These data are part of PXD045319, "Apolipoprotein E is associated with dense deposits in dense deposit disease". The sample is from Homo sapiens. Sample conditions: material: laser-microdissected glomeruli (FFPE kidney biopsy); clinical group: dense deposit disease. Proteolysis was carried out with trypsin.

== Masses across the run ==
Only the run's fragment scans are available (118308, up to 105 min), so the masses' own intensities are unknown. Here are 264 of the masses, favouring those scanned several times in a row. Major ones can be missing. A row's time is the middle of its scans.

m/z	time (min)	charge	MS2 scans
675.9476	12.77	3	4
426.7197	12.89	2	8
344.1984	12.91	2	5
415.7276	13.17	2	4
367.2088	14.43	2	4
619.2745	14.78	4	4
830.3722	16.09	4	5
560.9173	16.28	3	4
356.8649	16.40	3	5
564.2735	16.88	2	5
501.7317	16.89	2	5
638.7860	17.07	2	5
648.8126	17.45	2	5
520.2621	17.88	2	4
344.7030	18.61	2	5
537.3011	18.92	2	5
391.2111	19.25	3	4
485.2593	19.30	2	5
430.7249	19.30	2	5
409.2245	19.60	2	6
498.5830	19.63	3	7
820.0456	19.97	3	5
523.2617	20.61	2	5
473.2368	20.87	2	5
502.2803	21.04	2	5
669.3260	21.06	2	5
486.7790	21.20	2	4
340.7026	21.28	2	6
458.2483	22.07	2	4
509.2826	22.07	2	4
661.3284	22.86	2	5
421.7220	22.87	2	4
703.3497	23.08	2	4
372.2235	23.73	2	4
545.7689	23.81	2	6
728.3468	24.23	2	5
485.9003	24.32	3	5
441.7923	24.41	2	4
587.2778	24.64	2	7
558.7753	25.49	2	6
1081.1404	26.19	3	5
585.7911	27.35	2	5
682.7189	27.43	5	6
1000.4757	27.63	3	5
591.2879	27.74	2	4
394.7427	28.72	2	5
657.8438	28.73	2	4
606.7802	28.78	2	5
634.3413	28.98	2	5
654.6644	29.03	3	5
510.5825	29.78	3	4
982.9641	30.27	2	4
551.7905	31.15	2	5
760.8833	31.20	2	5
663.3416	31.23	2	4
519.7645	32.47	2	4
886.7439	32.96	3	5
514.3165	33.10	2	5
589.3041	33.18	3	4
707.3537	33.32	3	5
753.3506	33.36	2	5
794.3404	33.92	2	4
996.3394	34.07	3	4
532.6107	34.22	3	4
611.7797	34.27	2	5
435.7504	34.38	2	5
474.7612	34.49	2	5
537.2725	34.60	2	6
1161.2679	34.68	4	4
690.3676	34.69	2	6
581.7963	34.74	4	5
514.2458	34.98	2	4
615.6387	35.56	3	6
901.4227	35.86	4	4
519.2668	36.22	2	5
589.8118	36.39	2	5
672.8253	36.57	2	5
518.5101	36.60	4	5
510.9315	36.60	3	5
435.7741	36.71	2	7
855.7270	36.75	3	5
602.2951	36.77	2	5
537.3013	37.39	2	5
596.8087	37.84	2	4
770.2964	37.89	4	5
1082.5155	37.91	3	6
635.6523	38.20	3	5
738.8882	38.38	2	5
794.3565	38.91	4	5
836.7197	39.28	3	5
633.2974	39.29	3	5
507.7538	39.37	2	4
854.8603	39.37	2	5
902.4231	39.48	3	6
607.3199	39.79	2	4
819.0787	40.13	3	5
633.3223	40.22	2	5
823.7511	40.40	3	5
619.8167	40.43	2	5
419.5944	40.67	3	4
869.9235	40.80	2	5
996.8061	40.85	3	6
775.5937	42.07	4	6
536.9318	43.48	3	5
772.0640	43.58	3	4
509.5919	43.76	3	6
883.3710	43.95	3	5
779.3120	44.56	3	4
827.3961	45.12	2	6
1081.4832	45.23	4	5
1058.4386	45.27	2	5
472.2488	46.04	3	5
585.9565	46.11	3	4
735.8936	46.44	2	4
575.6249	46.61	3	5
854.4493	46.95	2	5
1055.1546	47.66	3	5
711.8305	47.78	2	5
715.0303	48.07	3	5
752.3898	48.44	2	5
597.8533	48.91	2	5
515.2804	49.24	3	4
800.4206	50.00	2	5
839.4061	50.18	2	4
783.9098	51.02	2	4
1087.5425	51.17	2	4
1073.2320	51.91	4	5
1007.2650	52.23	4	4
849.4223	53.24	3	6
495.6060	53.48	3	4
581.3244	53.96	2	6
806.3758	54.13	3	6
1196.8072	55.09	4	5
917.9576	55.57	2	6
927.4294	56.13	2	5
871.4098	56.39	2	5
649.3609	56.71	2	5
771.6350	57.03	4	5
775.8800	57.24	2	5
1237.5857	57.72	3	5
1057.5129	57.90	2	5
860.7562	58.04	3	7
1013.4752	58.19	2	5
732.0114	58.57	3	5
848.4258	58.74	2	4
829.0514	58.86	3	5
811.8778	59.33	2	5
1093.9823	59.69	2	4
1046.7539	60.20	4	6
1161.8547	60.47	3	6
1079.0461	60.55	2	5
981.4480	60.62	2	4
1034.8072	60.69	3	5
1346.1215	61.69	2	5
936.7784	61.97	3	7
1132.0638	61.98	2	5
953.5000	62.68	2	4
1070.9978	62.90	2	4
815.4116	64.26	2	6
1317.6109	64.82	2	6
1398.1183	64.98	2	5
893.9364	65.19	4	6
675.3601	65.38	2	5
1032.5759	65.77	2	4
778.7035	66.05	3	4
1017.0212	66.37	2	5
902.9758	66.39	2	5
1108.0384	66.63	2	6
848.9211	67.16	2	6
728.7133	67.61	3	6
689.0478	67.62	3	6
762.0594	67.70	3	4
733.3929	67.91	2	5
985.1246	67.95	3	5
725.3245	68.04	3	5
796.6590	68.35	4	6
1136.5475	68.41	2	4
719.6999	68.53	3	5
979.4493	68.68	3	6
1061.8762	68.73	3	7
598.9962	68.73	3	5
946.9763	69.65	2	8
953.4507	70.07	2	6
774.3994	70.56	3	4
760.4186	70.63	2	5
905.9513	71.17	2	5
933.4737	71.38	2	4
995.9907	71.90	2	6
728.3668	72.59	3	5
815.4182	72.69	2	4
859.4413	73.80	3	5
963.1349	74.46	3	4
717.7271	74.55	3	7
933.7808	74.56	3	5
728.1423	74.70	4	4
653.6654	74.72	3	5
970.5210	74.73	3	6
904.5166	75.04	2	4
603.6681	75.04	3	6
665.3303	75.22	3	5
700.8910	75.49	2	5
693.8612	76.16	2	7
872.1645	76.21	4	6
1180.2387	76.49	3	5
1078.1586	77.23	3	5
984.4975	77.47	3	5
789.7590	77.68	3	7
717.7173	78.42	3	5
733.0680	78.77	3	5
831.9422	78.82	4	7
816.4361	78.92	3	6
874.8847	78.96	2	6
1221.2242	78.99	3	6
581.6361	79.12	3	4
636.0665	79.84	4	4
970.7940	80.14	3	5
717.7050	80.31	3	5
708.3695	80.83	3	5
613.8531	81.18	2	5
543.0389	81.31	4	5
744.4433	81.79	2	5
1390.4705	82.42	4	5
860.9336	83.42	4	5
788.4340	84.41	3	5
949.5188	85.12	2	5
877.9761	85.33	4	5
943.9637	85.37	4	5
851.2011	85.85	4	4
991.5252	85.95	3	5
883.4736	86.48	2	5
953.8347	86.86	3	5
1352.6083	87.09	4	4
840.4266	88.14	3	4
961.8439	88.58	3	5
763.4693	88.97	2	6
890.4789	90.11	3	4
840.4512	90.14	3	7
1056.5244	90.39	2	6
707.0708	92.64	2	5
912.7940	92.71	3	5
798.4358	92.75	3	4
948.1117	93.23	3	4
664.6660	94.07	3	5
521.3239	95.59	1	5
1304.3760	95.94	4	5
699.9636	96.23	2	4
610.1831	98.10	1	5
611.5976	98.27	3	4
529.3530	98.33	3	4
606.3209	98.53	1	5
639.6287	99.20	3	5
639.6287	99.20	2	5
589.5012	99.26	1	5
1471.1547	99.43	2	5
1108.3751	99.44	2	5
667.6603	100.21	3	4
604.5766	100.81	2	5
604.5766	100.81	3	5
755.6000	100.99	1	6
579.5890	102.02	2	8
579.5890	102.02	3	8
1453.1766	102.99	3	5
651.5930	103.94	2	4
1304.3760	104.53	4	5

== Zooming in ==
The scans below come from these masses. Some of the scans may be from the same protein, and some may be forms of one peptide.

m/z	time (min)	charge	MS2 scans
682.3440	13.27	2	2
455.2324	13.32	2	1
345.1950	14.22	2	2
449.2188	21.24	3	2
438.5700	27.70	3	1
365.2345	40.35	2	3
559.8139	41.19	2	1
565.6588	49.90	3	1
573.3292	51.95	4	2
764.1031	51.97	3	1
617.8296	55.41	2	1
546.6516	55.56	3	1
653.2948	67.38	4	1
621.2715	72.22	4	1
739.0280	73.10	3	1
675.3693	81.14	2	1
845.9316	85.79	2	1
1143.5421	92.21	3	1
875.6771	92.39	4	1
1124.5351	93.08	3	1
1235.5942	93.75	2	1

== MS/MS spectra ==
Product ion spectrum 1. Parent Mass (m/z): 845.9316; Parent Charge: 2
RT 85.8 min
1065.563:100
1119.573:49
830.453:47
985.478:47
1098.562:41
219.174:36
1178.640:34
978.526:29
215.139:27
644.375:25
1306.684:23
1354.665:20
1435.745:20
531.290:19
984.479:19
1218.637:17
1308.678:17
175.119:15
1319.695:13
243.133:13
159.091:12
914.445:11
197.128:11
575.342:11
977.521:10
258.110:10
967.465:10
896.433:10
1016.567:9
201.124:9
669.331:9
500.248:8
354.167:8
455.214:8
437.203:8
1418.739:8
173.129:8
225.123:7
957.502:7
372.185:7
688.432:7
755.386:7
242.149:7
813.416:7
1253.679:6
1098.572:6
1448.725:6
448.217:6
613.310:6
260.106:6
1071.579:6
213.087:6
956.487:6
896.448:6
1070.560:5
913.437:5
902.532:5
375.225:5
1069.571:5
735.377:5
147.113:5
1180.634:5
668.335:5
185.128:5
Peptide: ELETVCNDVLSLLDK
Assignment confidence: 99%
From: 14-3-3 protein eta (YWHAH, Q04917)
Annotated peaks:
1065.563:100 ?
1119.573:49 y10
830.453:47 ?
985.478:47 ?
1098.562:41 ?
219.174:36 ?
1178.640:34 ?
978.526:29 ?
215.139:27 a2
644.375:25 ?
1306.684:23 ?
1354.665:20 ?
1435.745:20 ?
531.290:19 ?
984.479:19 ?
1218.637:17 y11
1308.678:17 ?
175.119:15 ?
1319.695:13 y12
243.133:13 b2
159.091:12 ?
914.445:11 ?
197.128:11 ?
575.342:11 y5
977.521:10 ?
258.110:10 ?
967.465:10 ?
896.433:10 ?
1016.567:9 y9
201.124:9 ?
669.331:9 ?
500.248:8 ?
354.167:8 b3-H2O
455.214:8 b4-H2O
437.203:8 ?
1418.739:8 ?
173.129:8 ?
225.123:7 b2-H2O
957.502:7 ?
372.185:7 ?
688.432:7 y6
755.386:7 ?
242.149:7 ?
813.416:7 ?
1253.679:6 ?
1098.572:6 ?
1448.725:6 y13
448.217:6 ?
613.310:6 ?
260.106:6 ?
1071.579:6 ?
213.087:6 ?
956.487:6 ?
896.448:6 ?
1070.560:5 ?
913.437:5 ?
902.532:5 y8
375.225:5 y3
1069.571:5 ?
735.377:5 ?
147.113:5 y1
1180.634:5 ?
668.335:5 ?
185.128:5 ?

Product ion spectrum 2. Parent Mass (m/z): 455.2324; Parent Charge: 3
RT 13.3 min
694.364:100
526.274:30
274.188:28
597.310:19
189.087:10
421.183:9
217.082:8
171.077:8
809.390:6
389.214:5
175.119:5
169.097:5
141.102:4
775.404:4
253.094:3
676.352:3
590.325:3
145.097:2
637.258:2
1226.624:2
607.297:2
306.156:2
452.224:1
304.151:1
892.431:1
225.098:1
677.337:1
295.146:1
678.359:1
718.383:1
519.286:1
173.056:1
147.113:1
Peptide: HSGIGHGQASSAVR
Assignment confidence: 99%
From: Filaggrin (FLG, P20930), a common contaminant
Annotated peaks:
694.364:100 ?
526.274:30 ?
274.188:28 y2
597.310:19 ?
189.087:10 ?
421.183:9 ?
217.082:8 ?
171.077:8 ?
809.390:6 ?
389.214:5 ?
175.119:5 y1
169.097:5 ?
141.102:4 ?
775.404:4 y8
253.094:3 ?
676.352:3 ?
590.325:3 y6
145.097:2 ?
637.258:2 ?
1226.624:2 y13
607.297:2 ?
306.156:2 ?
452.224:1 b5
304.151:1 ?
892.431:1 ?
225.098:1 b2
677.337:1 ?
295.146:1 b6 2+
678.359:1 ?
718.383:1 y7
519.286:1 y5
173.056:1 ?
147.113:1 ?
Another precursor seems to contribute: TDPAHDVR (2+, m/z 455.72): 217.082 is b2, 389.214 is y3, 526.274 is y4, 597.310 is y5, 637.258 is b6, 694.364 is y6, 809.390 is y7

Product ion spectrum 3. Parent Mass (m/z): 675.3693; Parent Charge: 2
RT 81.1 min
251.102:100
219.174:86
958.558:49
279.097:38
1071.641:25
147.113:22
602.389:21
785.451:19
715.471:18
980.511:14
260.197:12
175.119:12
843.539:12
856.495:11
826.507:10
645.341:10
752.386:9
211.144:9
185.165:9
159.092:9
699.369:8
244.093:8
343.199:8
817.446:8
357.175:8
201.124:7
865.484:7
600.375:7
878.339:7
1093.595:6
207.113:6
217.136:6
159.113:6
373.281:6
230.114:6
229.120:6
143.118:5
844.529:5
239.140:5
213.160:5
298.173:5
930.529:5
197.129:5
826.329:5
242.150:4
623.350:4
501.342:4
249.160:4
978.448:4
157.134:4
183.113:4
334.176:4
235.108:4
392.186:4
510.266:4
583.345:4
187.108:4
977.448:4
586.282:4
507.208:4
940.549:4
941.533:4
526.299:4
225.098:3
Peptide: DYLDQLTQILK
Assignment confidence: 99%
From: Mitogen-activated protein kinase 13 (MAPK13, O15264)
Annotated peaks:
251.102:100 a2
219.174:86 ?
958.558:49 y8
279.097:38 b2
1071.641:25 y9
147.113:22 y1
602.389:21 y5
785.451:19 ?
715.471:18 y6
980.511:14 ?
260.197:12 y2
175.119:12 ?
843.539:12 ?
856.495:11 ?
826.507:10 y7-NH3
645.341:10 ?
752.386:9 ?
211.144:9 ?
185.165:9 ?
159.092:9 ?
699.369:8 ?
244.093:8 internal DQ
343.199:8 internal QLT
817.446:8 ?
357.175:8 internal LDQ
201.124:7 internal LD-CO
865.484:7 ?
600.375:7 ?
878.339:7 ?
1093.595:6 ?
207.113:6 ?
217.136:6 ?
159.113:6 ?
373.281:6 y3
230.114:6 internal TQ
229.120:6 internal LD
143.118:5 ?
844.529:5 ?
239.140:5 ?
213.160:5 ?
298.173:5 ?
930.529:5 ?
197.129:5 ?
826.329:5 ?
242.150:4 internal QL
623.350:4 ?
501.342:4 y4
249.160:4 ?
978.448:4 ?
157.134:4 ?
183.113:4 ?
334.176:4 ?
235.108:4 ?
392.186:4 b3
510.266:4 ?
583.345:4 ?
187.108:4 ?
977.448:4 ?
586.282:4 ?
507.208:4 b4
940.549:4 y8-H2O
941.533:4 y8-NH3
526.299:4 ?
225.098:3 ?

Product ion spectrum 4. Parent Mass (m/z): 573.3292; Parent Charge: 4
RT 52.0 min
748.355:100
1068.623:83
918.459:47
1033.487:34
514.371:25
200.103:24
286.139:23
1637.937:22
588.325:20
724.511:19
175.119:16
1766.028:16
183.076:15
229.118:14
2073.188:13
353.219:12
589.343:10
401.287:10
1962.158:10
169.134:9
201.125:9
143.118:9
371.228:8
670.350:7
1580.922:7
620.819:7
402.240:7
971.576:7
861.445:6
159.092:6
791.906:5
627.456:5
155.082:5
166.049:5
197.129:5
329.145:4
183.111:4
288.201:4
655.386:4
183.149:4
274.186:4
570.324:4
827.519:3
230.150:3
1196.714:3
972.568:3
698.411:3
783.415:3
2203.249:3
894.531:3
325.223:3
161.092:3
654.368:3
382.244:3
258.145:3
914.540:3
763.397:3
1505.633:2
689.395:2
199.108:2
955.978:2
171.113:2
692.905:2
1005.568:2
Peptide: AQEPVKGPVSTKPGSCPIILIR
Assignment confidence: 99%
From: Elafin (PI3, P19957)
Annotated peaks:
748.355:100 ?
1068.623:83 y10
918.459:47 ?
1033.487:34 ?
514.371:25 y4
200.103:24 b2
286.139:23 ?
1637.937:22 y16
588.325:20 ?
724.511:19 y6
175.119:16 y1
1766.028:16 y17
183.076:15 b2-NH3
229.118:14 ?
2073.188:13 y20-H2O
353.219:12 ?
589.343:10 y17 3+
401.287:10 y3
1962.158:10 y19
169.134:9 internal PV-CO
201.125:9 ?
143.118:9 ?
371.228:8 ?
670.350:7 ?
1580.922:7 y15
620.819:7 ?
402.240:7 ?
971.576:7 y9
861.445:6 ?
159.092:6 ?
791.906:5 ?
627.456:5 y5
155.082:5 internal GP
166.049:5 ?
197.129:5 internal PV
329.145:4 b3
183.111:4 ?
288.201:4 y2
655.386:4 ?
183.149:4 ?
274.186:4 ?
570.324:4 ?
827.519:3 y7
230.150:3 internal TK
1196.714:3 y11
972.568:3 y19-H2O 2+
698.411:3 ?
783.415:3 ?
2203.249:3 ?
894.531:3 ?
325.223:3 internal PVK
161.092:3 ?
654.368:3 ?
382.244:3 internal PVKG
258.145:3 ?
914.540:3 y8
763.397:3 ?
1505.633:2 ?
689.395:2 ?
199.108:2 ?
955.978:2 ?
171.113:2 ?
692.905:2 y13 2+
1005.568:2 ?

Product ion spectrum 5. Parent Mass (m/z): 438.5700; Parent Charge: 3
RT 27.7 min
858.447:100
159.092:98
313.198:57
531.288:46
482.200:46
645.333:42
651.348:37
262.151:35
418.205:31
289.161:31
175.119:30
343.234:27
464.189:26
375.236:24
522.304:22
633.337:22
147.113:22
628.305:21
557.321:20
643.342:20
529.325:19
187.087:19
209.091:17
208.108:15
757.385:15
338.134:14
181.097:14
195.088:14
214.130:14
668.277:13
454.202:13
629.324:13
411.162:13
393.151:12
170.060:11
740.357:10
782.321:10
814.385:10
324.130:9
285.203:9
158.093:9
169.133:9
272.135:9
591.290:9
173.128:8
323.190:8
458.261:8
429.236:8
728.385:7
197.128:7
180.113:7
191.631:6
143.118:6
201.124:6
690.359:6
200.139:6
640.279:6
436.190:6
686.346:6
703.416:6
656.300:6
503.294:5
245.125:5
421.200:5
Peptide: GRVPFNGQDPVK
Assignment confidence: 99%
From: Elafin (PI3, P19957)
Annotated peaks:
858.447:100 ?
159.092:98 ?
313.198:57 b3
531.288:46 ?
482.200:46 ?
645.333:42 ?
651.348:37 ?
262.151:35 ?
418.205:31 ?
289.161:31 ?
175.119:30 ?
343.234:27 y3
464.189:26 ?
375.236:24 ?
522.304:22 ?
633.337:22 ?
147.113:22 y1
628.305:21 ?
557.321:20 b5
643.342:20 y6
529.325:19 a5
187.087:19 ?
209.091:17 ?
208.108:15 ?
757.385:15 y7
338.134:14 ?
181.097:14 ?
195.088:14 ?
214.130:14 b2
668.277:13 ?
454.202:13 ?
629.324:13 ?
411.162:13 ?
393.151:12 ?
170.060:11 ?
740.357:10 y7-NH3
782.321:10 ?
814.385:10 ?
324.130:9 ?
285.203:9 a3
158.093:9 ?
169.133:9 ?
272.135:9 ?
591.290:9 ?
173.128:8 ?
323.190:8 ?
458.261:8 y4
429.236:8 ?
728.385:7 b7
197.128:7 ?
180.113:7 ?
191.631:6 ?
143.118:6 ?
201.124:6 ?
690.359:6 ?
200.139:6 ?
640.279:6 ?
436.190:6 ?
686.346:6 ?
703.416:6 ?
656.300:6 ?
503.294:5 ?
245.125:5 ?
421.200:5 ?
Another precursor seems to contribute: HGESAWNLENR (3+, m/z 438.21): 175.119 is y1, 195.088 is b2, 289.161 is y2, 324.130 is b3, 411.162 is b4, 418.205 is y3, 482.200 is b5, 531.288 is y4, 645.333 is y5, 668.277 is b6, 782.321 is b7

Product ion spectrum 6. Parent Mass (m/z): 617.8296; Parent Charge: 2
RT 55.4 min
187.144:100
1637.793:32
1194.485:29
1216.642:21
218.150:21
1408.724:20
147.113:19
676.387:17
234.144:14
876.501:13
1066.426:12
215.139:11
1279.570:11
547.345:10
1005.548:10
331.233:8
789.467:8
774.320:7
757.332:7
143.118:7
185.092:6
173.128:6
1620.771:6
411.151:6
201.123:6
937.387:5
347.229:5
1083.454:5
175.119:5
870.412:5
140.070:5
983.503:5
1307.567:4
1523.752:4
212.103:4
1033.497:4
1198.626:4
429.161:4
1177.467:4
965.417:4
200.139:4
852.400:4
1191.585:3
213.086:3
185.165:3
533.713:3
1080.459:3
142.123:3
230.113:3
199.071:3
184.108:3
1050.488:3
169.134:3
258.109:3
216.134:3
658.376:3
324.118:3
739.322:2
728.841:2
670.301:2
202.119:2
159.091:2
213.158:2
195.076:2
Peptide: QTESLESLLSK
Assignment confidence: 99%
From: Cytoskeleton-associated protein 4 (CKAP4, Q07065)
Annotated peaks:
187.144:100 ?
1637.793:32 ?
1194.485:29 ?
1216.642:21 ?
218.150:21 ?
1408.724:20 ?
147.113:19 y1
676.387:17 y6
234.144:14 y2
876.501:13 y8
1066.426:12 ?
215.139:11 ?
1279.570:11 ?
547.345:10 y5
1005.548:10 y9
331.233:8 ?
789.467:8 y7
774.320:7 ?
757.332:7 b7-H2O
143.118:7 ?
185.092:6 ?
173.128:6 ?
1620.771:6 ?
411.151:6 ?
201.123:6 ?
937.387:5 ?
347.229:5 y3
1083.454:5 ?
175.119:5 ?
870.412:5 b8-H2O
140.070:5 ?
983.503:5 b9-H2O
1307.567:4 ?
1523.752:4 ?
212.103:4 b2-H2O
1033.497:4 ?
1198.626:4 ?
429.161:4 b4-NH3
1177.467:4 ?
965.417:4 ?
200.139:4 ?
852.400:4 ?
1191.585:3 ?
213.086:3 b2-NH3
185.165:3 ?
533.713:3 ?
1080.459:3 ?
142.123:3 ?
230.113:3 b2
199.071:3 ?
184.108:3 ?
1050.488:3 ?
169.134:3 ?
258.109:3 ?
216.134:3 y2-H2O
658.376:3 y6-H2O
324.118:3 ?
739.322:2 ?
728.841:2 ?
670.301:2 b6-H2O
202.119:2 a2
159.091:2 ?
213.158:2 ?
195.076:2 ?
Another precursor seems to contribute: TLNDMRQEYEQLIAK (3+, m/z 617.98): 215.139 is b2, 218.150 is y2, 331.233 is y3, 1408.724 is y11, 1523.752 is y12, 1637.793 is y13

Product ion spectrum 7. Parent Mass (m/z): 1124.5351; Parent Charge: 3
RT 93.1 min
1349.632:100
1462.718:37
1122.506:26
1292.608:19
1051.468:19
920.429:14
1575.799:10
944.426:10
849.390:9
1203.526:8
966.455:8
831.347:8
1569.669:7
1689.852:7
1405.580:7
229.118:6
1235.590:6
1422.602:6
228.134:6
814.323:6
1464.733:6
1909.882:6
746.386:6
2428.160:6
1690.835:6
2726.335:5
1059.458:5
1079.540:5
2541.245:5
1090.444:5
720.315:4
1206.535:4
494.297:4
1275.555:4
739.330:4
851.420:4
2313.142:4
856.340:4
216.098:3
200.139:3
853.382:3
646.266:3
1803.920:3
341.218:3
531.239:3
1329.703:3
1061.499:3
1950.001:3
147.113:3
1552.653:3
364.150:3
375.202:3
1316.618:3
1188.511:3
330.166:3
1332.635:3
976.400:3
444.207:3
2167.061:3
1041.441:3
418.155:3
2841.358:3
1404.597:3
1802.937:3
Peptide: LDTNSDGQLDFSEFLNLIGGLAMACHDSFLK
Assignment confidence: 99%
From: Protein S100-A11 (S100A11, P31949)
Annotated peaks:
1349.632:100 y13
1462.718:37 y14
1122.506:26 y10
1292.608:19 y12
1051.468:19 y9
920.429:14 y8
1575.799:10 y15
944.426:10 b9
849.390:9 y7
1203.526:8 ?
966.455:8 ?
831.347:8 b8
1569.669:7 b14
1689.852:7 y16
1405.580:7 b13-NH3
229.118:6 b2
1235.590:6 y11
1422.602:6 b13
228.134:6 internal LN
814.323:6 b8-NH3
1464.733:6 ?
1909.882:6 b17
746.386:6 y6
2428.160:6 y22
1690.835:6 ?
2726.335:5 y25
1059.458:5 b10
1079.540:5 ?
2541.245:5 y23
1090.444:5 ?
720.315:4 ?
1206.535:4 b11
494.297:4 y4
1275.555:4 b12-H2O
739.330:4 ?
851.420:4 ?
2313.142:4 y21
856.340:4 ?
216.098:3 internal TN
200.139:3 internal LN-CO
853.382:3 ?
646.266:3 b6
1803.920:3 ?
341.218:3 internal LNL
531.239:3 b5
1329.703:3 ?
1061.499:3 ?
1950.001:3 y18
147.113:3 y1
1552.653:3 b14-NH3
364.150:3 internal FSE
375.202:3 internal FLN
1316.618:3 ?
1188.511:3 b11-H2O
330.166:3 b3
1332.635:3 ?
976.400:3 ?
444.207:3 b4
2167.061:3 ?
1041.441:3 b10-H2O
418.155:3 internal DTNS
2841.358:3 y26
1404.597:3 b13-H2O
1802.937:3 y17

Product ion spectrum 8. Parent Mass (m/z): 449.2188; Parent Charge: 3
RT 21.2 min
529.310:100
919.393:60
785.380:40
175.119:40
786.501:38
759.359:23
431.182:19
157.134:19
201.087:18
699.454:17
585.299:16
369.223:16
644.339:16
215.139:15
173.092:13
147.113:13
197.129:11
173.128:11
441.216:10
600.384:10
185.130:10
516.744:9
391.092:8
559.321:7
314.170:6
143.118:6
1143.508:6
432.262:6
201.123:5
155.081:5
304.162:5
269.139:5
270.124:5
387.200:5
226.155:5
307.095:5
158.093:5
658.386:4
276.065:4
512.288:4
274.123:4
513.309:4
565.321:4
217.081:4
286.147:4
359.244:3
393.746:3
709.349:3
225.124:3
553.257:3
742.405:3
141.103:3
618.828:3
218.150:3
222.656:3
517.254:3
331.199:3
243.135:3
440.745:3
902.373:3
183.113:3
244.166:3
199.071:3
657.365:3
Peptide: IAELC(cam)DDPKER
Assignment confidence: 99%
From: Vinculin (VCL, P18206)
Annotated peaks:
529.310:100 y4
919.393:60 y7
785.380:40 ?
175.119:40 y1
786.501:38 ?
759.359:23 y6
431.182:19 ?
157.134:19 a2
201.087:18 internal AE
699.454:17 ?
585.299:16 ?
369.223:16 ?
644.339:16 y5
215.139:15 internal EL-CO
173.092:13 internal AE-CO
147.113:13 ?
197.129:11 ?
173.128:11 ?
441.216:10 ?
600.384:10 ?
185.130:10 b2
516.744:9 y8 2+
391.092:8 internal C(cam)DD
559.321:7 ?
314.170:6 b3
143.118:6 ?
1143.508:6 y9-H2O
432.262:6 y3
201.123:5 ?
155.081:5 ?
304.162:5 y2
269.139:5 ?
270.124:5 ?
387.200:5 ?
226.155:5 internal PK
307.095:5 ?
158.093:5 y1-NH3
658.386:4 ?
276.065:4 internal C(cam)D
512.288:4 y4-NH3
274.123:4 internal LC(cam)
513.309:4 ?
565.321:4 ?
217.081:4 ?
286.147:4 y2-H2O
359.244:3 ?
393.746:3 ?
709.349:3 ?
225.124:3 internal EL-H2O
553.257:3 ?
742.405:3 ?
141.103:3 ?
618.828:3 ?
218.150:3 ?
222.656:3 ?
517.254:3 ?
331.199:3 ?
243.135:3 internal EL
440.745:3 ?
902.373:3 y7-NH3
183.113:3 ?
244.166:3 ?
199.071:3 ?
657.365:3 ?

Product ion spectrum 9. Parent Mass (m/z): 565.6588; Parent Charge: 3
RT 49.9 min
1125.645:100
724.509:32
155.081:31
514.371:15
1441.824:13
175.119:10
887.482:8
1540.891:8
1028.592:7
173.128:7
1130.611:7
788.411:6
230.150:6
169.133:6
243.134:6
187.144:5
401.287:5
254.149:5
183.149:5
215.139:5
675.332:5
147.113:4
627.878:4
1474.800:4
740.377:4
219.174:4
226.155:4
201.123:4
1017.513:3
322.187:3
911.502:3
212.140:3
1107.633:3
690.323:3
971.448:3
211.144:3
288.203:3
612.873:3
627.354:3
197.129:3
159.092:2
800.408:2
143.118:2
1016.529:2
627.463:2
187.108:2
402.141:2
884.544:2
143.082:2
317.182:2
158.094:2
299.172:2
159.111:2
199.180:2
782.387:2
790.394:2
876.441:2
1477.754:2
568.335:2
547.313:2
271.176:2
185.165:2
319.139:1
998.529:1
Relative to scan 4, this peptide measures about 595.33 Da lighter. The peaks in common include scan 4's y1, y2, y3, y4 and y6.
Peptide: GPVSTKPGSC(cam)PIILIR
Assignment confidence: 99%
From: Elafin (PI3, P19957)
Annotated peaks:
1125.645:100 y10
724.509:32 y6
155.081:31 b2
514.371:15 y4
1441.824:13 y13
175.119:10 y1
887.482:8 ?
1540.891:8 y14
1028.592:7 y9
173.128:7 ?
1130.611:7 ?
788.411:6 ?
230.150:6 internal TK
169.133:6 internal PV-CO
243.134:6 ?
187.144:5 ?
401.287:5 y3
254.149:5 b3
183.149:5 internal PI-CO
215.139:5 ?
675.332:5 ?
147.113:4 ?
627.878:4 ?
1474.800:4 ?
740.377:4 ?
219.174:4 ?
226.155:4 a3
201.123:4 ?
1017.513:3 ?
322.187:3 ?
911.502:3 ?
212.140:3 internal TK-H2O
1107.633:3 y10-H2O
690.323:3 ?
971.448:3 ?
211.144:3 internal PI
288.203:3 y2
612.873:3 ?
627.354:3 ?
197.129:3 internal PV
159.092:2 ?
800.408:2 ?
143.118:2 ?
1016.529:2 ?
627.463:2 ?
187.108:2 internal VS
402.141:2 internal PGSC(cam)
884.544:2 y7
143.082:2 ?
317.182:2 internal STK
158.094:2 y1-NH3
299.172:2 internal STK-H2O
159.111:2 internal VS-CO
199.180:2 ?
782.387:2 ?
790.394:2 ?
876.441:2 ?
1477.754:2 ?
568.335:2 ?
547.313:2 ?
271.176:2 y2-NH3
185.165:2 ?
319.139:1 ?
998.529:1 ?

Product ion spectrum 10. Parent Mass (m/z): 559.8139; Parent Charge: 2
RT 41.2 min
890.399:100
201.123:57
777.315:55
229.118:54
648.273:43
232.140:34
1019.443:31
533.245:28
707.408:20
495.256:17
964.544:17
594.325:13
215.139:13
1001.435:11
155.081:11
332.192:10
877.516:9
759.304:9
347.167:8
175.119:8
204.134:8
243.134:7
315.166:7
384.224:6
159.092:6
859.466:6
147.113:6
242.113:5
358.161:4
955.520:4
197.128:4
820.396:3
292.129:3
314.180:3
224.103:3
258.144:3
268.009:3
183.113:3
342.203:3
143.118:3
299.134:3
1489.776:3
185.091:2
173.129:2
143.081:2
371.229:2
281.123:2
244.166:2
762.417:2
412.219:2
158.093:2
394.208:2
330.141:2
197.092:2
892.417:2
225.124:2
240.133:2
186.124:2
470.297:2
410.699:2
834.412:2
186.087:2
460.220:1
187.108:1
Peptide: GPSGLLVYQGK
Assignment confidence: 99%
From: NADH-cytochrome b5 reductase 3 (CYB5R3, P00387)
Annotated peaks:
890.399:100 ?
201.123:57 ?
777.315:55 ?
229.118:54 ?
648.273:43 ?
232.140:34 ?
1019.443:31 ?
533.245:28 ?
707.408:20 y6
495.256:17 y4
964.544:17 y9
594.325:13 y5
215.139:13 ?
1001.435:11 ?
155.081:11 b2
332.192:10 y3
877.516:9 y8
759.304:9 ?
347.167:8 ?
175.119:8 ?
204.134:8 y2
243.134:7 ?
315.166:7 y3-NH3
384.224:6 a5
159.092:6 ?
859.466:6 ?
147.113:6 y1
242.113:5 b3
358.161:4 ?
955.520:4 ?
197.128:4 ?
820.396:3 ?
292.129:3 ?
314.180:3 y3-H2O
224.103:3 b3-H2O
258.144:3 ?
268.009:3 ?
183.113:3 ?
342.203:3 ?
143.118:3 ?
299.134:3 b4
1489.776:3 ?
185.091:2 ?
173.129:2 ?
143.081:2 ?
371.229:2 ?
281.123:2 b4-H2O
244.166:2 ?
762.417:2 ?
412.219:2 b5
158.093:2 ?
394.208:2 b5-H2O
330.141:2 ?
197.092:2 ?
892.417:2 ?
225.124:2 ?
240.133:2 ?
186.124:2 y2-H2O
470.297:2 ?
410.699:2 ?
834.412:2 ?
186.087:2 ?
460.220:1 ?
187.108:1 y2-NH3

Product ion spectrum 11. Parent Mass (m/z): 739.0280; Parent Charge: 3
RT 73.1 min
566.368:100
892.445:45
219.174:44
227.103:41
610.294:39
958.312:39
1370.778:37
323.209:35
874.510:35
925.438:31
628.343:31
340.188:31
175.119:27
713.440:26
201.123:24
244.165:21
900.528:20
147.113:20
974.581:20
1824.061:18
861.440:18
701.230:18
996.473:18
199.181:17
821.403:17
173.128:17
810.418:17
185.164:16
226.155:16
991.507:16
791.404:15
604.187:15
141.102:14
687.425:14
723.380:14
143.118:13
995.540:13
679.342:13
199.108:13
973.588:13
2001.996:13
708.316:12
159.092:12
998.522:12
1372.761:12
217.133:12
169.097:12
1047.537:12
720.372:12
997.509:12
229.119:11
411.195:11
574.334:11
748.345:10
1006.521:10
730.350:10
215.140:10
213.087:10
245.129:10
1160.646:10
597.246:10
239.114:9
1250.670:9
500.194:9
Peptide: no reliable match

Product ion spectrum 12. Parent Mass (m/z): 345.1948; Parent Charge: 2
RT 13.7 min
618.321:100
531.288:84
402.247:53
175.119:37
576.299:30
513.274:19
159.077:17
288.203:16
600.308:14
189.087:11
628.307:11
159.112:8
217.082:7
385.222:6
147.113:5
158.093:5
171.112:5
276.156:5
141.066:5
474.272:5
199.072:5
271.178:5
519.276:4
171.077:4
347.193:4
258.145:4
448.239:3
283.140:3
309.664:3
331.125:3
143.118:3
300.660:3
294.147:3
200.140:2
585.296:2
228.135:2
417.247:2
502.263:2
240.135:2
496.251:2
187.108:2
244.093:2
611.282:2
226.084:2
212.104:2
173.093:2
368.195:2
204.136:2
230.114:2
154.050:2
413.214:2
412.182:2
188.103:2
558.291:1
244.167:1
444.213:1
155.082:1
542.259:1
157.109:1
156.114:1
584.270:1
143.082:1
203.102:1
Peptide: LGATAEK
Assignment confidence: 90%
From: Vinculin (VCL, P18206)
Annotated peaks:
618.321:100 ?
531.288:84 ?
402.247:53 ?
175.119:37 ?
576.299:30 y6
513.274:19 ?
159.077:17 ?
288.203:16 ?
600.308:14 ?
189.087:11 ?
628.307:11 ?
159.112:8 ?
217.082:7 ?
385.222:6 ?
147.113:5 y1
158.093:5 ?
171.112:5 b2
276.156:5 y2
141.066:5 ?
474.272:5 ?
199.072:5 ?
271.178:5 ?
519.276:4 y5
171.077:4 ?
347.193:4 y3
258.145:4 y2-H2O
448.239:3 y4
283.140:3 ?
309.664:3 ?
331.125:3 ?
143.118:3 a2
300.660:3 ?
294.147:3 ?
200.140:2 ?
585.296:2 ?
228.135:2 ?
417.247:2 ?
502.263:2 ?
240.135:2 ?
496.251:2 ?
187.108:2 ?
244.093:2 ?
611.282:2 ?
226.084:2 ?
212.104:2 ?
173.093:2 ?
368.195:2 ?
204.136:2 ?
230.114:2 ?
154.050:2 ?
413.214:2 ?
412.182:2 ?
188.103:2 ?
558.291:1 y6-H2O
244.167:1 ?
444.213:1 ?
155.082:1 ?
542.259:1 ?
157.109:1 ?
156.114:1 ?
584.270:1 ?
143.082:1 ?
203.102:1 ?

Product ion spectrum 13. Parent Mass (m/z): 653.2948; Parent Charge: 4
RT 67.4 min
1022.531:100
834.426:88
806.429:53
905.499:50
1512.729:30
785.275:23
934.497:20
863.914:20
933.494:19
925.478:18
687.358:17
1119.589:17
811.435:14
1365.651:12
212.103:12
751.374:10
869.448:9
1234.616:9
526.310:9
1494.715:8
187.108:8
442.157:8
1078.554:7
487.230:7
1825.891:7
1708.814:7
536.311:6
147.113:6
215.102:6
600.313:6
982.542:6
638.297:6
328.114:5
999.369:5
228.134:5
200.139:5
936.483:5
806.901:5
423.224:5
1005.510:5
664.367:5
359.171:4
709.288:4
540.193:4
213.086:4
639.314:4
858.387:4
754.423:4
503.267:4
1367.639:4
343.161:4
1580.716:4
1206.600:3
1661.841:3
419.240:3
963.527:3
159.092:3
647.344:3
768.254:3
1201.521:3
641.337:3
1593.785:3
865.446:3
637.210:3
Peptide: NPDDPDMVDVFMDHLDIDHNKK
Assignment confidence: 99%
From: Filaggrin (FLG, P20930), a common contaminant
Annotated peaks:
1022.531:100 ?
834.426:88 ?
806.429:53 ?
905.499:50 ?
1512.729:30 y12
785.275:23 b7
934.497:20 ?
863.914:20 y14 2+
933.494:19 ?
925.478:18 ?
687.358:17 ?
1119.589:17 y9
811.435:14 ?
1365.651:12 y11
212.103:12 b2
751.374:10 ?
869.448:9 y7
1234.616:9 y10
526.310:9 y4
1494.715:8 y12-H2O
187.108:8 ?
442.157:8 b4
1078.554:7 ?
487.230:7 ?
1825.891:7 y15
1708.814:7 y14-H2O
536.311:6 ?
147.113:6 y1
215.102:6 ?
600.313:6 ?
982.542:6 ?
638.297:6 ?
328.114:5 internal PDD
999.369:5 b9
228.134:5 ?
200.139:5 ?
936.483:5 ?
806.901:5 ?
423.224:5 ?
1005.510:5 ?
664.367:5 ?
359.171:4 ?
709.288:4 ?
540.193:4 internal PDDPD
213.086:4 ?
639.314:4 ?
858.387:4 ?
754.423:4 y6
503.267:4 ?
1367.639:4 ?
343.161:4 ?
1580.716:4 ?
1206.600:3 ?
1661.841:3 ?
419.240:3 ?
963.527:3 ?
159.092:3 ?
647.344:3 ?
768.254:3 b7-NH3
1201.521:3 ?
641.337:3 y5
1593.785:3 y13-H2O
865.446:3 ?
637.210:3 b6-NH3

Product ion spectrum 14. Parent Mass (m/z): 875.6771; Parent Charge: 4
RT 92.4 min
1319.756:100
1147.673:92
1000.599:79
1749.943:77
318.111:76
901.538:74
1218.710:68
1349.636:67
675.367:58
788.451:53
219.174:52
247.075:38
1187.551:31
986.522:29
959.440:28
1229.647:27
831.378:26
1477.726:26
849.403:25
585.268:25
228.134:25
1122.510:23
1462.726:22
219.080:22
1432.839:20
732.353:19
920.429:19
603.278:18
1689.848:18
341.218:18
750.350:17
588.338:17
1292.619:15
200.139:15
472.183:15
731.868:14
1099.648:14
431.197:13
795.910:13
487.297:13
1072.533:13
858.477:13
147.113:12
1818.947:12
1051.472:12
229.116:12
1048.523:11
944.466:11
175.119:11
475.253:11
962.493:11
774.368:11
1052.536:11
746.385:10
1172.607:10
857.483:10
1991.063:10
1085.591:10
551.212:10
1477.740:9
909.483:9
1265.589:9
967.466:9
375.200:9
Against scan 7, the neutral mass is about 128.10 Da heavier. Shared peaks include that scan's y7, y8, y9, y10, y12, y13, y14 and y16. Moved by the same mass: scan 7's b6 to 774.368 (b7 here), b8 to 959.440 (b9 here), b9 to 1072.533 (b10 here), b10 to 1187.551 (b11 here).
Peptide: KLDTNSDGQLDFSEFLNLIGGLAMACHDSFLK
Assignment confidence: 90%
From: Protein S100-A11 (S100A11, P31949)
Annotated peaks:
1319.756:100 ?
1147.673:92 ?
1000.599:79 ?
1749.943:77 ?
318.111:76 ?
901.538:74 ?
1218.710:68 ?
1349.636:67 y13
675.367:58 ?
788.451:53 ?
219.174:52 ?
247.075:38 ?
1187.551:31 b11
986.522:29 ?
959.440:28 b9
1229.647:27 ?
831.378:26 b8
1477.726:26 ?
849.403:25 y7
585.268:25 b11-H2O 2+
228.134:25 internal IGG
1122.510:23 y10
1462.726:22 y14
219.080:22 ?
1432.839:20 ?
732.353:19 ?
920.429:19 y8
603.278:18 ?
1689.848:18 y16
341.218:18 internal LNL
750.350:17 ?
588.338:17 ?
1292.619:15 y12
200.139:15 ?
472.183:15 ?
731.868:14 y14 2+
1099.648:14 ?
431.197:13 ?
795.910:13 ?
487.297:13 ?
1072.533:13 b10
858.477:13 ?
147.113:12 y1
1818.947:12 ?
1051.472:12 y9
229.116:12 ?
1048.523:11 ?
944.466:11 ?
175.119:11 ?
475.253:11 ?
962.493:11 ?
774.368:11 b7
1052.536:11 ?
746.385:10 y6
1172.607:10 ?
857.483:10 ?
1991.063:10 ?
1085.591:10 ?
551.212:10 ?
1477.740:9 ?
909.483:9 ?
1265.589:9 ?
967.466:9 ?
375.200:9 ?

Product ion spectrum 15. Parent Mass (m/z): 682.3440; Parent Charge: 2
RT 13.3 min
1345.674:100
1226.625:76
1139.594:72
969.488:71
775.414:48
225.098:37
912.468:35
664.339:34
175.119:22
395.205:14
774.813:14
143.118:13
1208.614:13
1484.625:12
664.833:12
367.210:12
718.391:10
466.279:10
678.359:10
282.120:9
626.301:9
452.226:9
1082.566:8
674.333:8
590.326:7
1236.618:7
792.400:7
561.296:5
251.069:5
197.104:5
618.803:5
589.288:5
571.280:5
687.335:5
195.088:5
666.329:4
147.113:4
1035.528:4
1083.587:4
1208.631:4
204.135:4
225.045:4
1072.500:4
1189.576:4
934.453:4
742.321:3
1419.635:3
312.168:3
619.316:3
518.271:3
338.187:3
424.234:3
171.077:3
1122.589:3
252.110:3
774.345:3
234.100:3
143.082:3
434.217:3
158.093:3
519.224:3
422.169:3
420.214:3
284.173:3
The same neutral mass as scan 2, at another charge and at about the same time. Recurring here: scan 2's b2, b5, y1, y6, y7, y8 and y13.
Peptide: HSGIGHGQASSAVR
Assignment confidence: 99%
From: Filaggrin (FLG, P20930), a common contaminant
Annotated peaks:
1345.674:100 ?
1226.625:76 y13
1139.594:72 y12
969.488:71 y10
775.414:48 y8
225.098:37 b2
912.468:35 y9
664.339:34 ?
175.119:22 y1
395.205:14 b4
774.813:14 ?
143.118:13 ?
1208.614:13 y13-H2O
1484.625:12 ?
664.833:12 ?
367.210:12 a4
718.391:10 y7
466.279:10 ?
678.359:10 ?
282.120:9 b3
626.301:9 ?
452.226:9 b5
1082.566:8 y11
674.333:8 ?
590.326:7 y6
1236.618:7 ?
792.400:7 ?
561.296:5 y12-H2O 2+
251.069:5 ?
197.104:5 a2
618.803:5 ?
589.288:5 b6
571.280:5 b6-H2O
687.335:5 ?
195.088:5 internal GH
666.329:4 ?
147.113:4 ?
1035.528:4 ?
1083.587:4 ?
1208.631:4 ?
204.135:4 ?
225.045:4 ?
1072.500:4 b12-H2O
1189.576:4 b13
934.453:4 ?
742.321:3 ?
1419.635:3 ?
312.168:3 ?
619.316:3 ?
518.271:3 ?
338.187:3 ?
424.234:3 a5
171.077:3 ?
1122.589:3 ?
252.110:3 internal GHG
774.345:3 ?
234.100:3 ?
143.082:3 ?
434.217:3 b5-H2O
158.093:3 y1-NH3
519.224:3 ?
422.169:3 ?
420.214:3 ?
284.173:3 ?

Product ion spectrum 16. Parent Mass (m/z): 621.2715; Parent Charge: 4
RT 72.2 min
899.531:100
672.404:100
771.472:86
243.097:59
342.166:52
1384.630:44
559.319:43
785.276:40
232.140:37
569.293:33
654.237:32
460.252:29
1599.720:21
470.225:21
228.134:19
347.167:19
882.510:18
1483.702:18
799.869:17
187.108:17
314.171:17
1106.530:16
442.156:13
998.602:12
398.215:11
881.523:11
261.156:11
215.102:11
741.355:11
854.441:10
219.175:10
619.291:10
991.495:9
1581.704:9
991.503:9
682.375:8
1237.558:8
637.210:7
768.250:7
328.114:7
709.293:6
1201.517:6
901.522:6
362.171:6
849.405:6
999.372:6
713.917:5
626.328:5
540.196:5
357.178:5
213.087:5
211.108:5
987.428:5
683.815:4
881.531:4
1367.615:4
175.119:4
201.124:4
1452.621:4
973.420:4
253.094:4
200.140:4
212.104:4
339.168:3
Compared with scan 13, the neutral mass is about 128.09 Da lighter. Shared peaks include scan 13's b2, b4, b7 and b9. Moved by the same mass: that scan's y4 to 398.215 (y3 here), y6 to 626.328 (y5 here), y7 to 741.355 (y6 here), y9 to 991.495 (y8 here), y10 to 1106.530 (y9 here).
Peptide: NPDDPDMVDVFMDHLDIDHNK
Assignment confidence: 99%
From: Filaggrin (FLG, P20930), a common contaminant
Annotated peaks:
899.531:100 ?
672.404:100 ?
771.472:86 ?
243.097:59 ?
342.166:52 ?
1384.630:44 y11
559.319:43 ?
785.276:40 b7
232.140:37 ?
569.293:33 ?
654.237:32 b6
460.252:29 ?
1599.720:21 ?
470.225:21 ?
228.134:19 ?
347.167:19 ?
882.510:18 ?
1483.702:18 y12
799.869:17 y13 2+
187.108:17 ?
314.171:17 internal VDV
1106.530:16 y9
442.156:13 b4
998.602:12 ?
398.215:11 y3
881.523:11 ?
261.156:11 y2
215.102:11 ?
741.355:11 y6
854.441:10 y7
219.175:10 ?
619.291:10 y10 2+
991.495:9 y8
1581.704:9 y13-NH3
991.503:9 ?
682.375:8 ?
1237.558:8 y10
637.210:7 b6-NH3
768.250:7 b7-NH3
328.114:7 internal PDD
709.293:6 ?
1201.517:6 ?
901.522:6 ?
362.171:6 y6-H2O 2+
849.405:6 y14 2+
999.372:6 b9
713.917:5 ?
626.328:5 y5
540.196:5 internal PDDPD
357.178:5 ?
213.087:5 ?
211.108:5 ?
987.428:5 ?
683.815:4 y11-H2O 2+
881.531:4 ?
1367.615:4 y11-NH3
175.119:4 ?
201.124:4 ?
1452.621:4 ?
973.420:4 ?
253.094:4 ?
200.140:4 ?
212.104:4 b2
339.168:3 ?

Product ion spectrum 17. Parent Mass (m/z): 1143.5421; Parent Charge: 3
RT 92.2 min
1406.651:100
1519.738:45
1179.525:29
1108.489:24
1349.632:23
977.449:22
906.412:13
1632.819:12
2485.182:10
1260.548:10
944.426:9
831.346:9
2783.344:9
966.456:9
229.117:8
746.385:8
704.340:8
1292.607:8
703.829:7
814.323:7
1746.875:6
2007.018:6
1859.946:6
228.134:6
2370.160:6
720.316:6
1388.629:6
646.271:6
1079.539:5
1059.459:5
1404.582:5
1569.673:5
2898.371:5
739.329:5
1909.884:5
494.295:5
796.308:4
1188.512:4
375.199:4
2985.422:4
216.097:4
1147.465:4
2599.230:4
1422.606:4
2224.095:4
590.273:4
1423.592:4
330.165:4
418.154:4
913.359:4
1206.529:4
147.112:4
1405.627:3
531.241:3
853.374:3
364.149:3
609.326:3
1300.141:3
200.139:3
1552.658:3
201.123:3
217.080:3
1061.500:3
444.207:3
Against scan 7, the neutral mass is about 57.02 Da heavier. Recurring here: scan 7's b10, b11, b13, b14, b17, y1, y4 and y6. Moved by the same mass: that scan's y7 to 906.412, y8 to 977.449, y9 to 1108.489, y10 to 1179.525, y11 to 1292.607.
Peptide: LDTNSDGQLDFSEFLNLIGGLAMAC(cam)HDSFLK
Assignment confidence: 99%
From: Protein S100-A11 (S100A11, P31949)
Annotated peaks:
1406.651:100 y13
1519.738:45 y14
1179.525:29 y10
1108.489:24 y9
1349.632:23 y12
977.449:22 y8
906.412:13 y7
1632.819:12 y15
2485.182:10 y22
1260.548:10 ?
944.426:9 b9
831.346:9 b8
2783.344:9 y25
966.456:9 ?
229.117:8 b2
746.385:8 y6
704.340:8 ?
1292.607:8 y11
703.829:7 y13 2+
814.323:7 b8-NH3
1746.875:6 y16
2007.018:6 y18
1859.946:6 y17
228.134:6 internal LN
2370.160:6 y21
720.316:6 ?
1388.629:6 y13-H2O
646.271:6 b6
1079.539:5 ?
1059.459:5 b10
1404.582:5 b13-H2O
1569.673:5 b14
2898.371:5 y26
739.329:5 ?
1909.884:5 b17
494.295:5 y4
796.308:4 ?
1188.512:4 b11-H2O
375.199:4 internal FLN
2985.422:4 y27
216.097:4 internal TN
1147.465:4 ?
2599.230:4 ?
1422.606:4 b13
2224.095:4 ?
590.273:4 y10 2+
1423.592:4 ?
330.165:4 b3
418.154:4 internal DTNS
913.359:4 ?
1206.529:4 b11
147.112:4 y1
1405.627:3 ?
531.241:3 b5
853.374:3 ?
364.149:3 internal FSE
609.326:3 y5
1300.141:3 ?
200.139:3 internal LN-CO
1552.658:3 b14-NH3
201.123:3 a2
217.080:3 internal DT
1061.500:3 ?
444.207:3 b4

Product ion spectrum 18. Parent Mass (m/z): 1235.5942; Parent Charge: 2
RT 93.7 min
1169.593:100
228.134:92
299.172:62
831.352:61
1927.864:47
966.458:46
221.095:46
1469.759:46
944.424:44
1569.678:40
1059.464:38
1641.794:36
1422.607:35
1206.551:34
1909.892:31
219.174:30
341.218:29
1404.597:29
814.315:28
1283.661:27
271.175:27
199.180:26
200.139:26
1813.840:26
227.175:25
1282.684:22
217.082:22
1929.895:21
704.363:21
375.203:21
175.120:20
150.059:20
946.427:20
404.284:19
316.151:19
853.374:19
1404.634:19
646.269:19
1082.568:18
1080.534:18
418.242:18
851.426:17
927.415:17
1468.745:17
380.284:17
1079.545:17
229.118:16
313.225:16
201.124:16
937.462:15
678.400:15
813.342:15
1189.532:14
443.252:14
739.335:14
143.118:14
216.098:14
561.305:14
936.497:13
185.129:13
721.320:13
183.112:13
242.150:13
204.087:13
Against scan 7, this peptide measures about 901.41 Da lighter. Recurring here: scan 7's b2, b6, b8, b9, b10, b13, b14 and b17. Shifted by that mass: scan 7's y9 to 150.059 (y1 here), y10 to 221.095 (y2 here), y14 to 561.305 (y6 here).
Peptide: LDTNSDGQLDFSEFLNLIGGLAM
Assignment confidence: 99%
From: Protein S100-A11 (S100A11, P31949)
Annotated peaks:
1169.593:100 ?
228.134:92 internal IGG
299.172:62 internal GQL
831.352:61 b8
1927.864:47 ?
966.458:46 ?
221.095:46 y2
1469.759:46 ?
944.424:44 b9
1569.678:40 b14
1059.464:38 b10
1641.794:36 ?
1422.607:35 b13
1206.551:34 ?
1909.892:31 b17
219.174:30 ?
341.218:29 internal LNL
1404.597:29 b13-H2O
814.315:28 b8-NH3
1283.661:27 ?
271.175:27 ?
199.180:26 ?
200.139:26 ?
1813.840:26 ?
227.175:25 ?
1282.684:22 ?
217.082:22 ?
1929.895:21 ?
704.363:21 ?
375.203:21 internal FLN
175.120:20 ?
150.059:20 y1
946.427:20 ?
404.284:19 ?
316.151:19 ?
853.374:19 ?
1404.634:19 ?
646.269:19 b6
1082.568:18 ?
1080.534:18 ?
418.242:18 ?
851.426:17 ?
927.415:17 b9-NH3
1468.745:17 ?
380.284:17 ?
1079.545:17 ?
229.118:16 b2
313.225:16 ?
201.124:16 a2
937.462:15 ?
678.400:15 ?
813.342:15 b8-H2O
1189.532:14 ?
443.252:14 ?
739.335:14 ?
143.118:14 ?
216.098:14 ?
561.305:14 y6
936.497:13 ?
185.129:13 ?
721.320:13 ?
183.112:13 ?
242.150:13 internal GLA
204.087:13 ?

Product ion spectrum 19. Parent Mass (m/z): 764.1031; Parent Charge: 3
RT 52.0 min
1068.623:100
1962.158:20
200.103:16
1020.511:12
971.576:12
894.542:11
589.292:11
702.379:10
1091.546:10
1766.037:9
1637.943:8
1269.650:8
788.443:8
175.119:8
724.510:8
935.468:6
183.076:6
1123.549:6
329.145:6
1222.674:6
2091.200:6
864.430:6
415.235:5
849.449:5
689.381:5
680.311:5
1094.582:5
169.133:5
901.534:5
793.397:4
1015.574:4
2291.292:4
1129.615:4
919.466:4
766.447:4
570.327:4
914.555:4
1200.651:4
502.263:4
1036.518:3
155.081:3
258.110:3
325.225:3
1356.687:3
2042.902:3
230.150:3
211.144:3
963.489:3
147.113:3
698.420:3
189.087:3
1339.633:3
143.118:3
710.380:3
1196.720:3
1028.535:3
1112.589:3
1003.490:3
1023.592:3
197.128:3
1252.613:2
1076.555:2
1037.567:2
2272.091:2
The same neutral mass as scan 4, at another charge and at about the same time. Recurring here: scan 4's y6, y8, y9, y10, y11, y16, y17 and y19.
Peptide: AQEPVKGPVSTKPGSCPIILIR
Assignment confidence: 99%
From: Elafin (PI3, P19957)
Annotated peaks:
1068.623:100 y10
1962.158:20 y19
200.103:16 b2
1020.511:12 ?
971.576:12 y9
894.542:11 ?
589.292:11 ?
702.379:10 ?
1091.546:10 ?
1766.037:9 y17
1637.943:8 y16
1269.650:8 ?
788.443:8 ?
175.119:8 y1
724.510:8 y6
935.468:6 ?
183.076:6 b2-NH3
1123.549:6 ?
329.145:6 b3
1222.674:6 b12
2091.200:6 y20
864.430:6 ?
415.235:5 ?
849.449:5 ?
689.381:5 ?
680.311:5 ?
1094.582:5 b11
169.133:5 internal PV-CO
901.534:5 ?
793.397:4 ?
1015.574:4 ?
2291.292:4 ?
1129.615:4 ?
919.466:4 ?
766.447:4 ?
570.327:4 ?
914.555:4 y8
1200.651:4 ?
502.263:4 ?
1036.518:3 ?
155.081:3 internal GP
258.110:3 internal QE
325.225:3 internal PVK
1356.687:3 ?
2042.902:3 ?
230.150:3 internal TK
211.144:3 internal PI
963.489:3 ?
147.113:3 ?
698.420:3 ?
189.087:3 internal ST
1339.633:3 ?
143.118:3 ?
710.380:3 b7
1196.720:3 y11
1028.535:3 ?
1112.589:3 ?
1003.490:3 ?
1023.592:3 ?
197.128:3 internal PV
1252.613:2 ?
1076.555:2 ?
1037.567:2 ?
2272.091:2 ?

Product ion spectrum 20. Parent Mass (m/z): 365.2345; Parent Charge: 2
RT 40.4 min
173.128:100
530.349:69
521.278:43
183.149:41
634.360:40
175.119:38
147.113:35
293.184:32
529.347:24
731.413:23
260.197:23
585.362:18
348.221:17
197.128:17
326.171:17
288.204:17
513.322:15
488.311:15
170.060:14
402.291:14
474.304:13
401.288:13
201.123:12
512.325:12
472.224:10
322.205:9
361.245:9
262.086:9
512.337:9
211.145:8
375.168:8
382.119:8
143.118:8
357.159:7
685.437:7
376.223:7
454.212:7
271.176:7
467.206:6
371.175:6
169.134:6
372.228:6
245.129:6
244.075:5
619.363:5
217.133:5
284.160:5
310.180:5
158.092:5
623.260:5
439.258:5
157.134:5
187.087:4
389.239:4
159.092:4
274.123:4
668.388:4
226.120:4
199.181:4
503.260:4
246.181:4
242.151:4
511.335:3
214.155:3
Peptide: TVGALLR
Assignment confidence: 30%
From: Protein Wnt-10a (WNT10A, Q9GZT5), if the peptide is right
Annotated peaks:
173.128:100 a2
530.349:69 ?
521.278:43 ?
183.149:41 ?
634.360:40 ?
175.119:38 y1
147.113:35 ?
293.184:32 ?
529.347:24 y5
731.413:23 ?
260.197:23 ?
585.362:18 ?
348.221:17 ?
197.128:17 ?
326.171:17 ?
288.204:17 y2
513.322:15 ?
488.311:15 ?
170.060:14 ?
402.291:14 ?
474.304:13 ?
401.288:13 y3
201.123:12 b2
512.325:12 y5-NH3
472.224:10 ?
322.205:9 ?
361.245:9 ?
262.086:9 ?
512.337:9 ?
211.145:8 ?
375.168:8 ?
382.119:8 ?
143.118:8 ?
357.159:7 ?
685.437:7 ?
376.223:7 ?
454.212:7 ?
271.176:7 y2-NH3
467.206:6 ?
371.175:6 ?
169.134:6 ?
372.228:6 ?
245.129:6 ?
244.075:5 ?
619.363:5 ?
217.133:5 ?
284.160:5 ?
310.180:5 ?
158.092:5 y1-NH3
623.260:5 ?
439.258:5 ?
157.134:5 ?
187.087:4 ?
389.239:4 ?
159.092:4 ?
274.123:4 ?
668.388:4 ?
226.120:4 ?
199.181:4 ?
503.260:4 ?
246.181:4 ?
242.151:4 internal GAL
511.335:3 ?
214.155:3 ?

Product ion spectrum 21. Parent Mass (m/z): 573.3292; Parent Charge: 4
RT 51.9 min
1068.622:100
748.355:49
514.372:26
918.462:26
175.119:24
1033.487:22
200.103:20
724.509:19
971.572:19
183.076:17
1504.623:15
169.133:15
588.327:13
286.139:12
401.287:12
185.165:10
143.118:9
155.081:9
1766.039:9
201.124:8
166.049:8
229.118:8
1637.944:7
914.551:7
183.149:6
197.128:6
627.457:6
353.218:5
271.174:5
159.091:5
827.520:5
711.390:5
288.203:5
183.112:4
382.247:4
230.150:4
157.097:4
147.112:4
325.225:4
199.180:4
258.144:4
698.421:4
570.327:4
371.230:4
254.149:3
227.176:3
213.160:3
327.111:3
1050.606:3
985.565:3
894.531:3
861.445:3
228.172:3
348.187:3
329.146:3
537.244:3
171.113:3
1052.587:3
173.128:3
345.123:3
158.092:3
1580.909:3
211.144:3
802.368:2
The same precursor as scan 4 and at about the same time. Shared peaks include that scan's y6, y7, y8, y9, y10, y15, y16 and y17.
Peptide: AQEPVKGPVSTKPGSCPIILIR
Assignment confidence: 99%
From: Elafin (PI3, P19957)
Annotated peaks:
1068.622:100 y10
748.355:49 ?
514.372:26 y4
918.462:26 ?
175.119:24 y1
1033.487:22 ?
200.103:20 b2
724.509:19 y6
971.572:19 y9
183.076:17 b2-NH3
1504.623:15 ?
169.133:15 internal PV-CO
588.327:13 ?
286.139:12 ?
401.287:12 y3
185.165:10 ?
143.118:9 ?
155.081:9 internal GP
1766.039:9 y17
201.124:8 ?
166.049:8 ?
229.118:8 ?
1637.944:7 y16
914.551:7 y8
183.149:6 internal PI-CO
197.128:6 internal PV
627.457:6 y5
353.218:5 ?
271.174:5 y2-NH3
159.091:5 ?
827.520:5 y7
711.390:5 ?
288.203:5 y2
183.112:4 ?
382.247:4 internal PVKG
230.150:4 internal TK
157.097:4 ?
147.112:4 ?
325.225:4 internal PVK
199.180:4 internal II-CO
258.144:4 ?
698.421:4 ?
570.327:4 ?
371.230:4 ?
254.149:3 internal GPV
227.176:3 internal II
213.160:3 ?
327.111:3 ?
1050.606:3 y10-H2O
985.565:3 ?
894.531:3 ?
861.445:3 ?
228.172:3 internal VK
348.187:3 ?
329.146:3 b3
537.244:3 ?
171.113:3 ?
1052.587:3 ?
173.128:3 ?
345.123:3 internal PGSC
158.092:3 y1-NH3
1580.909:3 y15
211.144:3 internal PI
802.368:2 ?

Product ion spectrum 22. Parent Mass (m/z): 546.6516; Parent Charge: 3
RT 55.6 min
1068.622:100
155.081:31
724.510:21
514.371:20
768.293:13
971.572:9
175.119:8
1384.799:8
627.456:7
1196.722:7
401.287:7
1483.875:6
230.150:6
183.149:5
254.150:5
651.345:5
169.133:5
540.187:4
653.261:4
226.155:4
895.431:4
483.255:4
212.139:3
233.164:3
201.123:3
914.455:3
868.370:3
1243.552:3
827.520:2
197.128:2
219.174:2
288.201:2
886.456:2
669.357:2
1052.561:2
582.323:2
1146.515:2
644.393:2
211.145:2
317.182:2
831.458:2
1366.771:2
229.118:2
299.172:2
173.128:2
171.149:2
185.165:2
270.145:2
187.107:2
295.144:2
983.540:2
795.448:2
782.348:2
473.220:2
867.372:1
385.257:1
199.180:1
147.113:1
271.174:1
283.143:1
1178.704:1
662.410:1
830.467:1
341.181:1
Compared with scan 9, the neutral mass is about 57.02 Da lighter. Shared peaks include that scan's b2, b3, y1, y2, y3, y4 and y6. Moved by the same mass: that scan's y7 to 827.520, y9 to 971.572, y10 to 1068.622, y13 to 1384.799, y14 to 1483.875.
Peptide: GPVSTKPGSCPIILIR
Assignment confidence: 99%
From: Elafin (PI3, P19957)
Annotated peaks:
1068.622:100 y10
155.081:31 b2
724.510:21 y6
514.371:20 y4
768.293:13 ?
971.572:9 y9
175.119:8 y1
1384.799:8 y13
627.456:7 y5
1196.722:7 y11
401.287:7 y3
1483.875:6 y14
230.150:6 internal TK
183.149:5 internal PI-CO
254.150:5 b3
651.345:5 ?
169.133:5 internal PV-CO
540.187:4 ?
653.261:4 ?
226.155:4 a3
895.431:4 ?
483.255:4 ?
212.139:3 internal TK-H2O
233.164:3 ?
201.123:3 ?
914.455:3 ?
868.370:3 ?
1243.552:3 ?
827.520:2 y7
197.128:2 internal PV
219.174:2 ?
288.201:2 y2
886.456:2 ?
669.357:2 ?
1052.561:2 ?
582.323:2 ?
1146.515:2 ?
644.393:2 ?
211.145:2 internal PI
317.182:2 internal STK
831.458:2 ?
1366.771:2 ?
229.118:2 ?
299.172:2 internal STK-H2O
173.128:2 ?
171.149:2 ?
185.165:2 ?
270.145:2 ?
187.107:2 internal VS
295.144:2 ?
983.540:2 ?
795.448:2 ?
782.348:2 ?
473.220:2 ?
867.372:1 ?
385.257:1 ?
199.180:1 ?
147.113:1 ?
271.174:1 y2-NH3
283.143:1 ?
1178.704:1 y11-H2O
662.410:1 ?
830.467:1 ?
341.181:1 b4

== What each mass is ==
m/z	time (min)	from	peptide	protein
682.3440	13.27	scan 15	HSGIGHGQASSAVR	FLG, a contaminant
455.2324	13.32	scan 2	HSGIGHGQASSAVR	FLG, a contaminant
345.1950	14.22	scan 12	LGATAEK	VCL
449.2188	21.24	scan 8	IAELC(cam)DDPKER	VCL
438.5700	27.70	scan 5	GRVPFNGQDPVK	PI3
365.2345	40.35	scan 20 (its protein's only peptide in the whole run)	TVGALLR (only a guess)	WNT10A, if the peptide is right (rests on one peptide)
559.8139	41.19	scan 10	GPSGLLVYQGK	CYB5R3
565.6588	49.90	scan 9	GPVSTKPGSC(cam)PIILIR	PI3
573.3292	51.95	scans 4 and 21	AQEPVKGPVSTKPGSCPIILIR	PI3
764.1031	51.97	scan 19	AQEPVKGPVSTKPGSCPIILIR	PI3
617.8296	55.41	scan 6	QTESLESLLSK	CKAP4
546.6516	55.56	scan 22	GPVSTKPGSCPIILIR	PI3
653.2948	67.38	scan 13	NPDDPDMVDVFMDHLDIDHNKK	FLG, a contaminant
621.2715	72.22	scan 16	NPDDPDMVDVFMDHLDIDHNK	FLG, a contaminant
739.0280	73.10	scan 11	unlabelled	-
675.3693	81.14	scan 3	DYLDQLTQILK	MAPK13
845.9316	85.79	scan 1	ELETVCNDVLSLLDK	YWHAH
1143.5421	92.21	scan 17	LDTNSDGQLDFSEFLNLIGGLAMAC(cam)HDSFLK	S100A11
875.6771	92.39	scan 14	KLDTNSDGQLDFSEFLNLIGGLAMACHDSFLK	S100A11
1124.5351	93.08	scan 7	LDTNSDGQLDFSEFLNLIGGLAMACHDSFLK	S100A11
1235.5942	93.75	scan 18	LDTNSDGQLDFSEFLNLIGGLAM	S100A11

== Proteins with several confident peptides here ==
- Scans 2, 13, 15 and 16: 3 peptides of Filaggrin (FLG, P20930), a common contaminant. These scans cover residues 47-68 and 2019-2032 of its 4061 residues.
- Scans 4, 5, 9, 19, 21 and 22: 3 peptides of Elafin (PI3, P19957). These scans cover residues 37-48 and 61-82 of its 117 residues.
- Scans 7, 14, 17 and 18: 3 peptides of Protein S100-A11 (S100A11, P31949). These scans cover residues 66-97 of its 105 residues.
- Scans 8 and 12: 2 peptides of Vinculin (VCL, P18206). These scans cover residues 418-428 and 640-646 of its 1134 residues.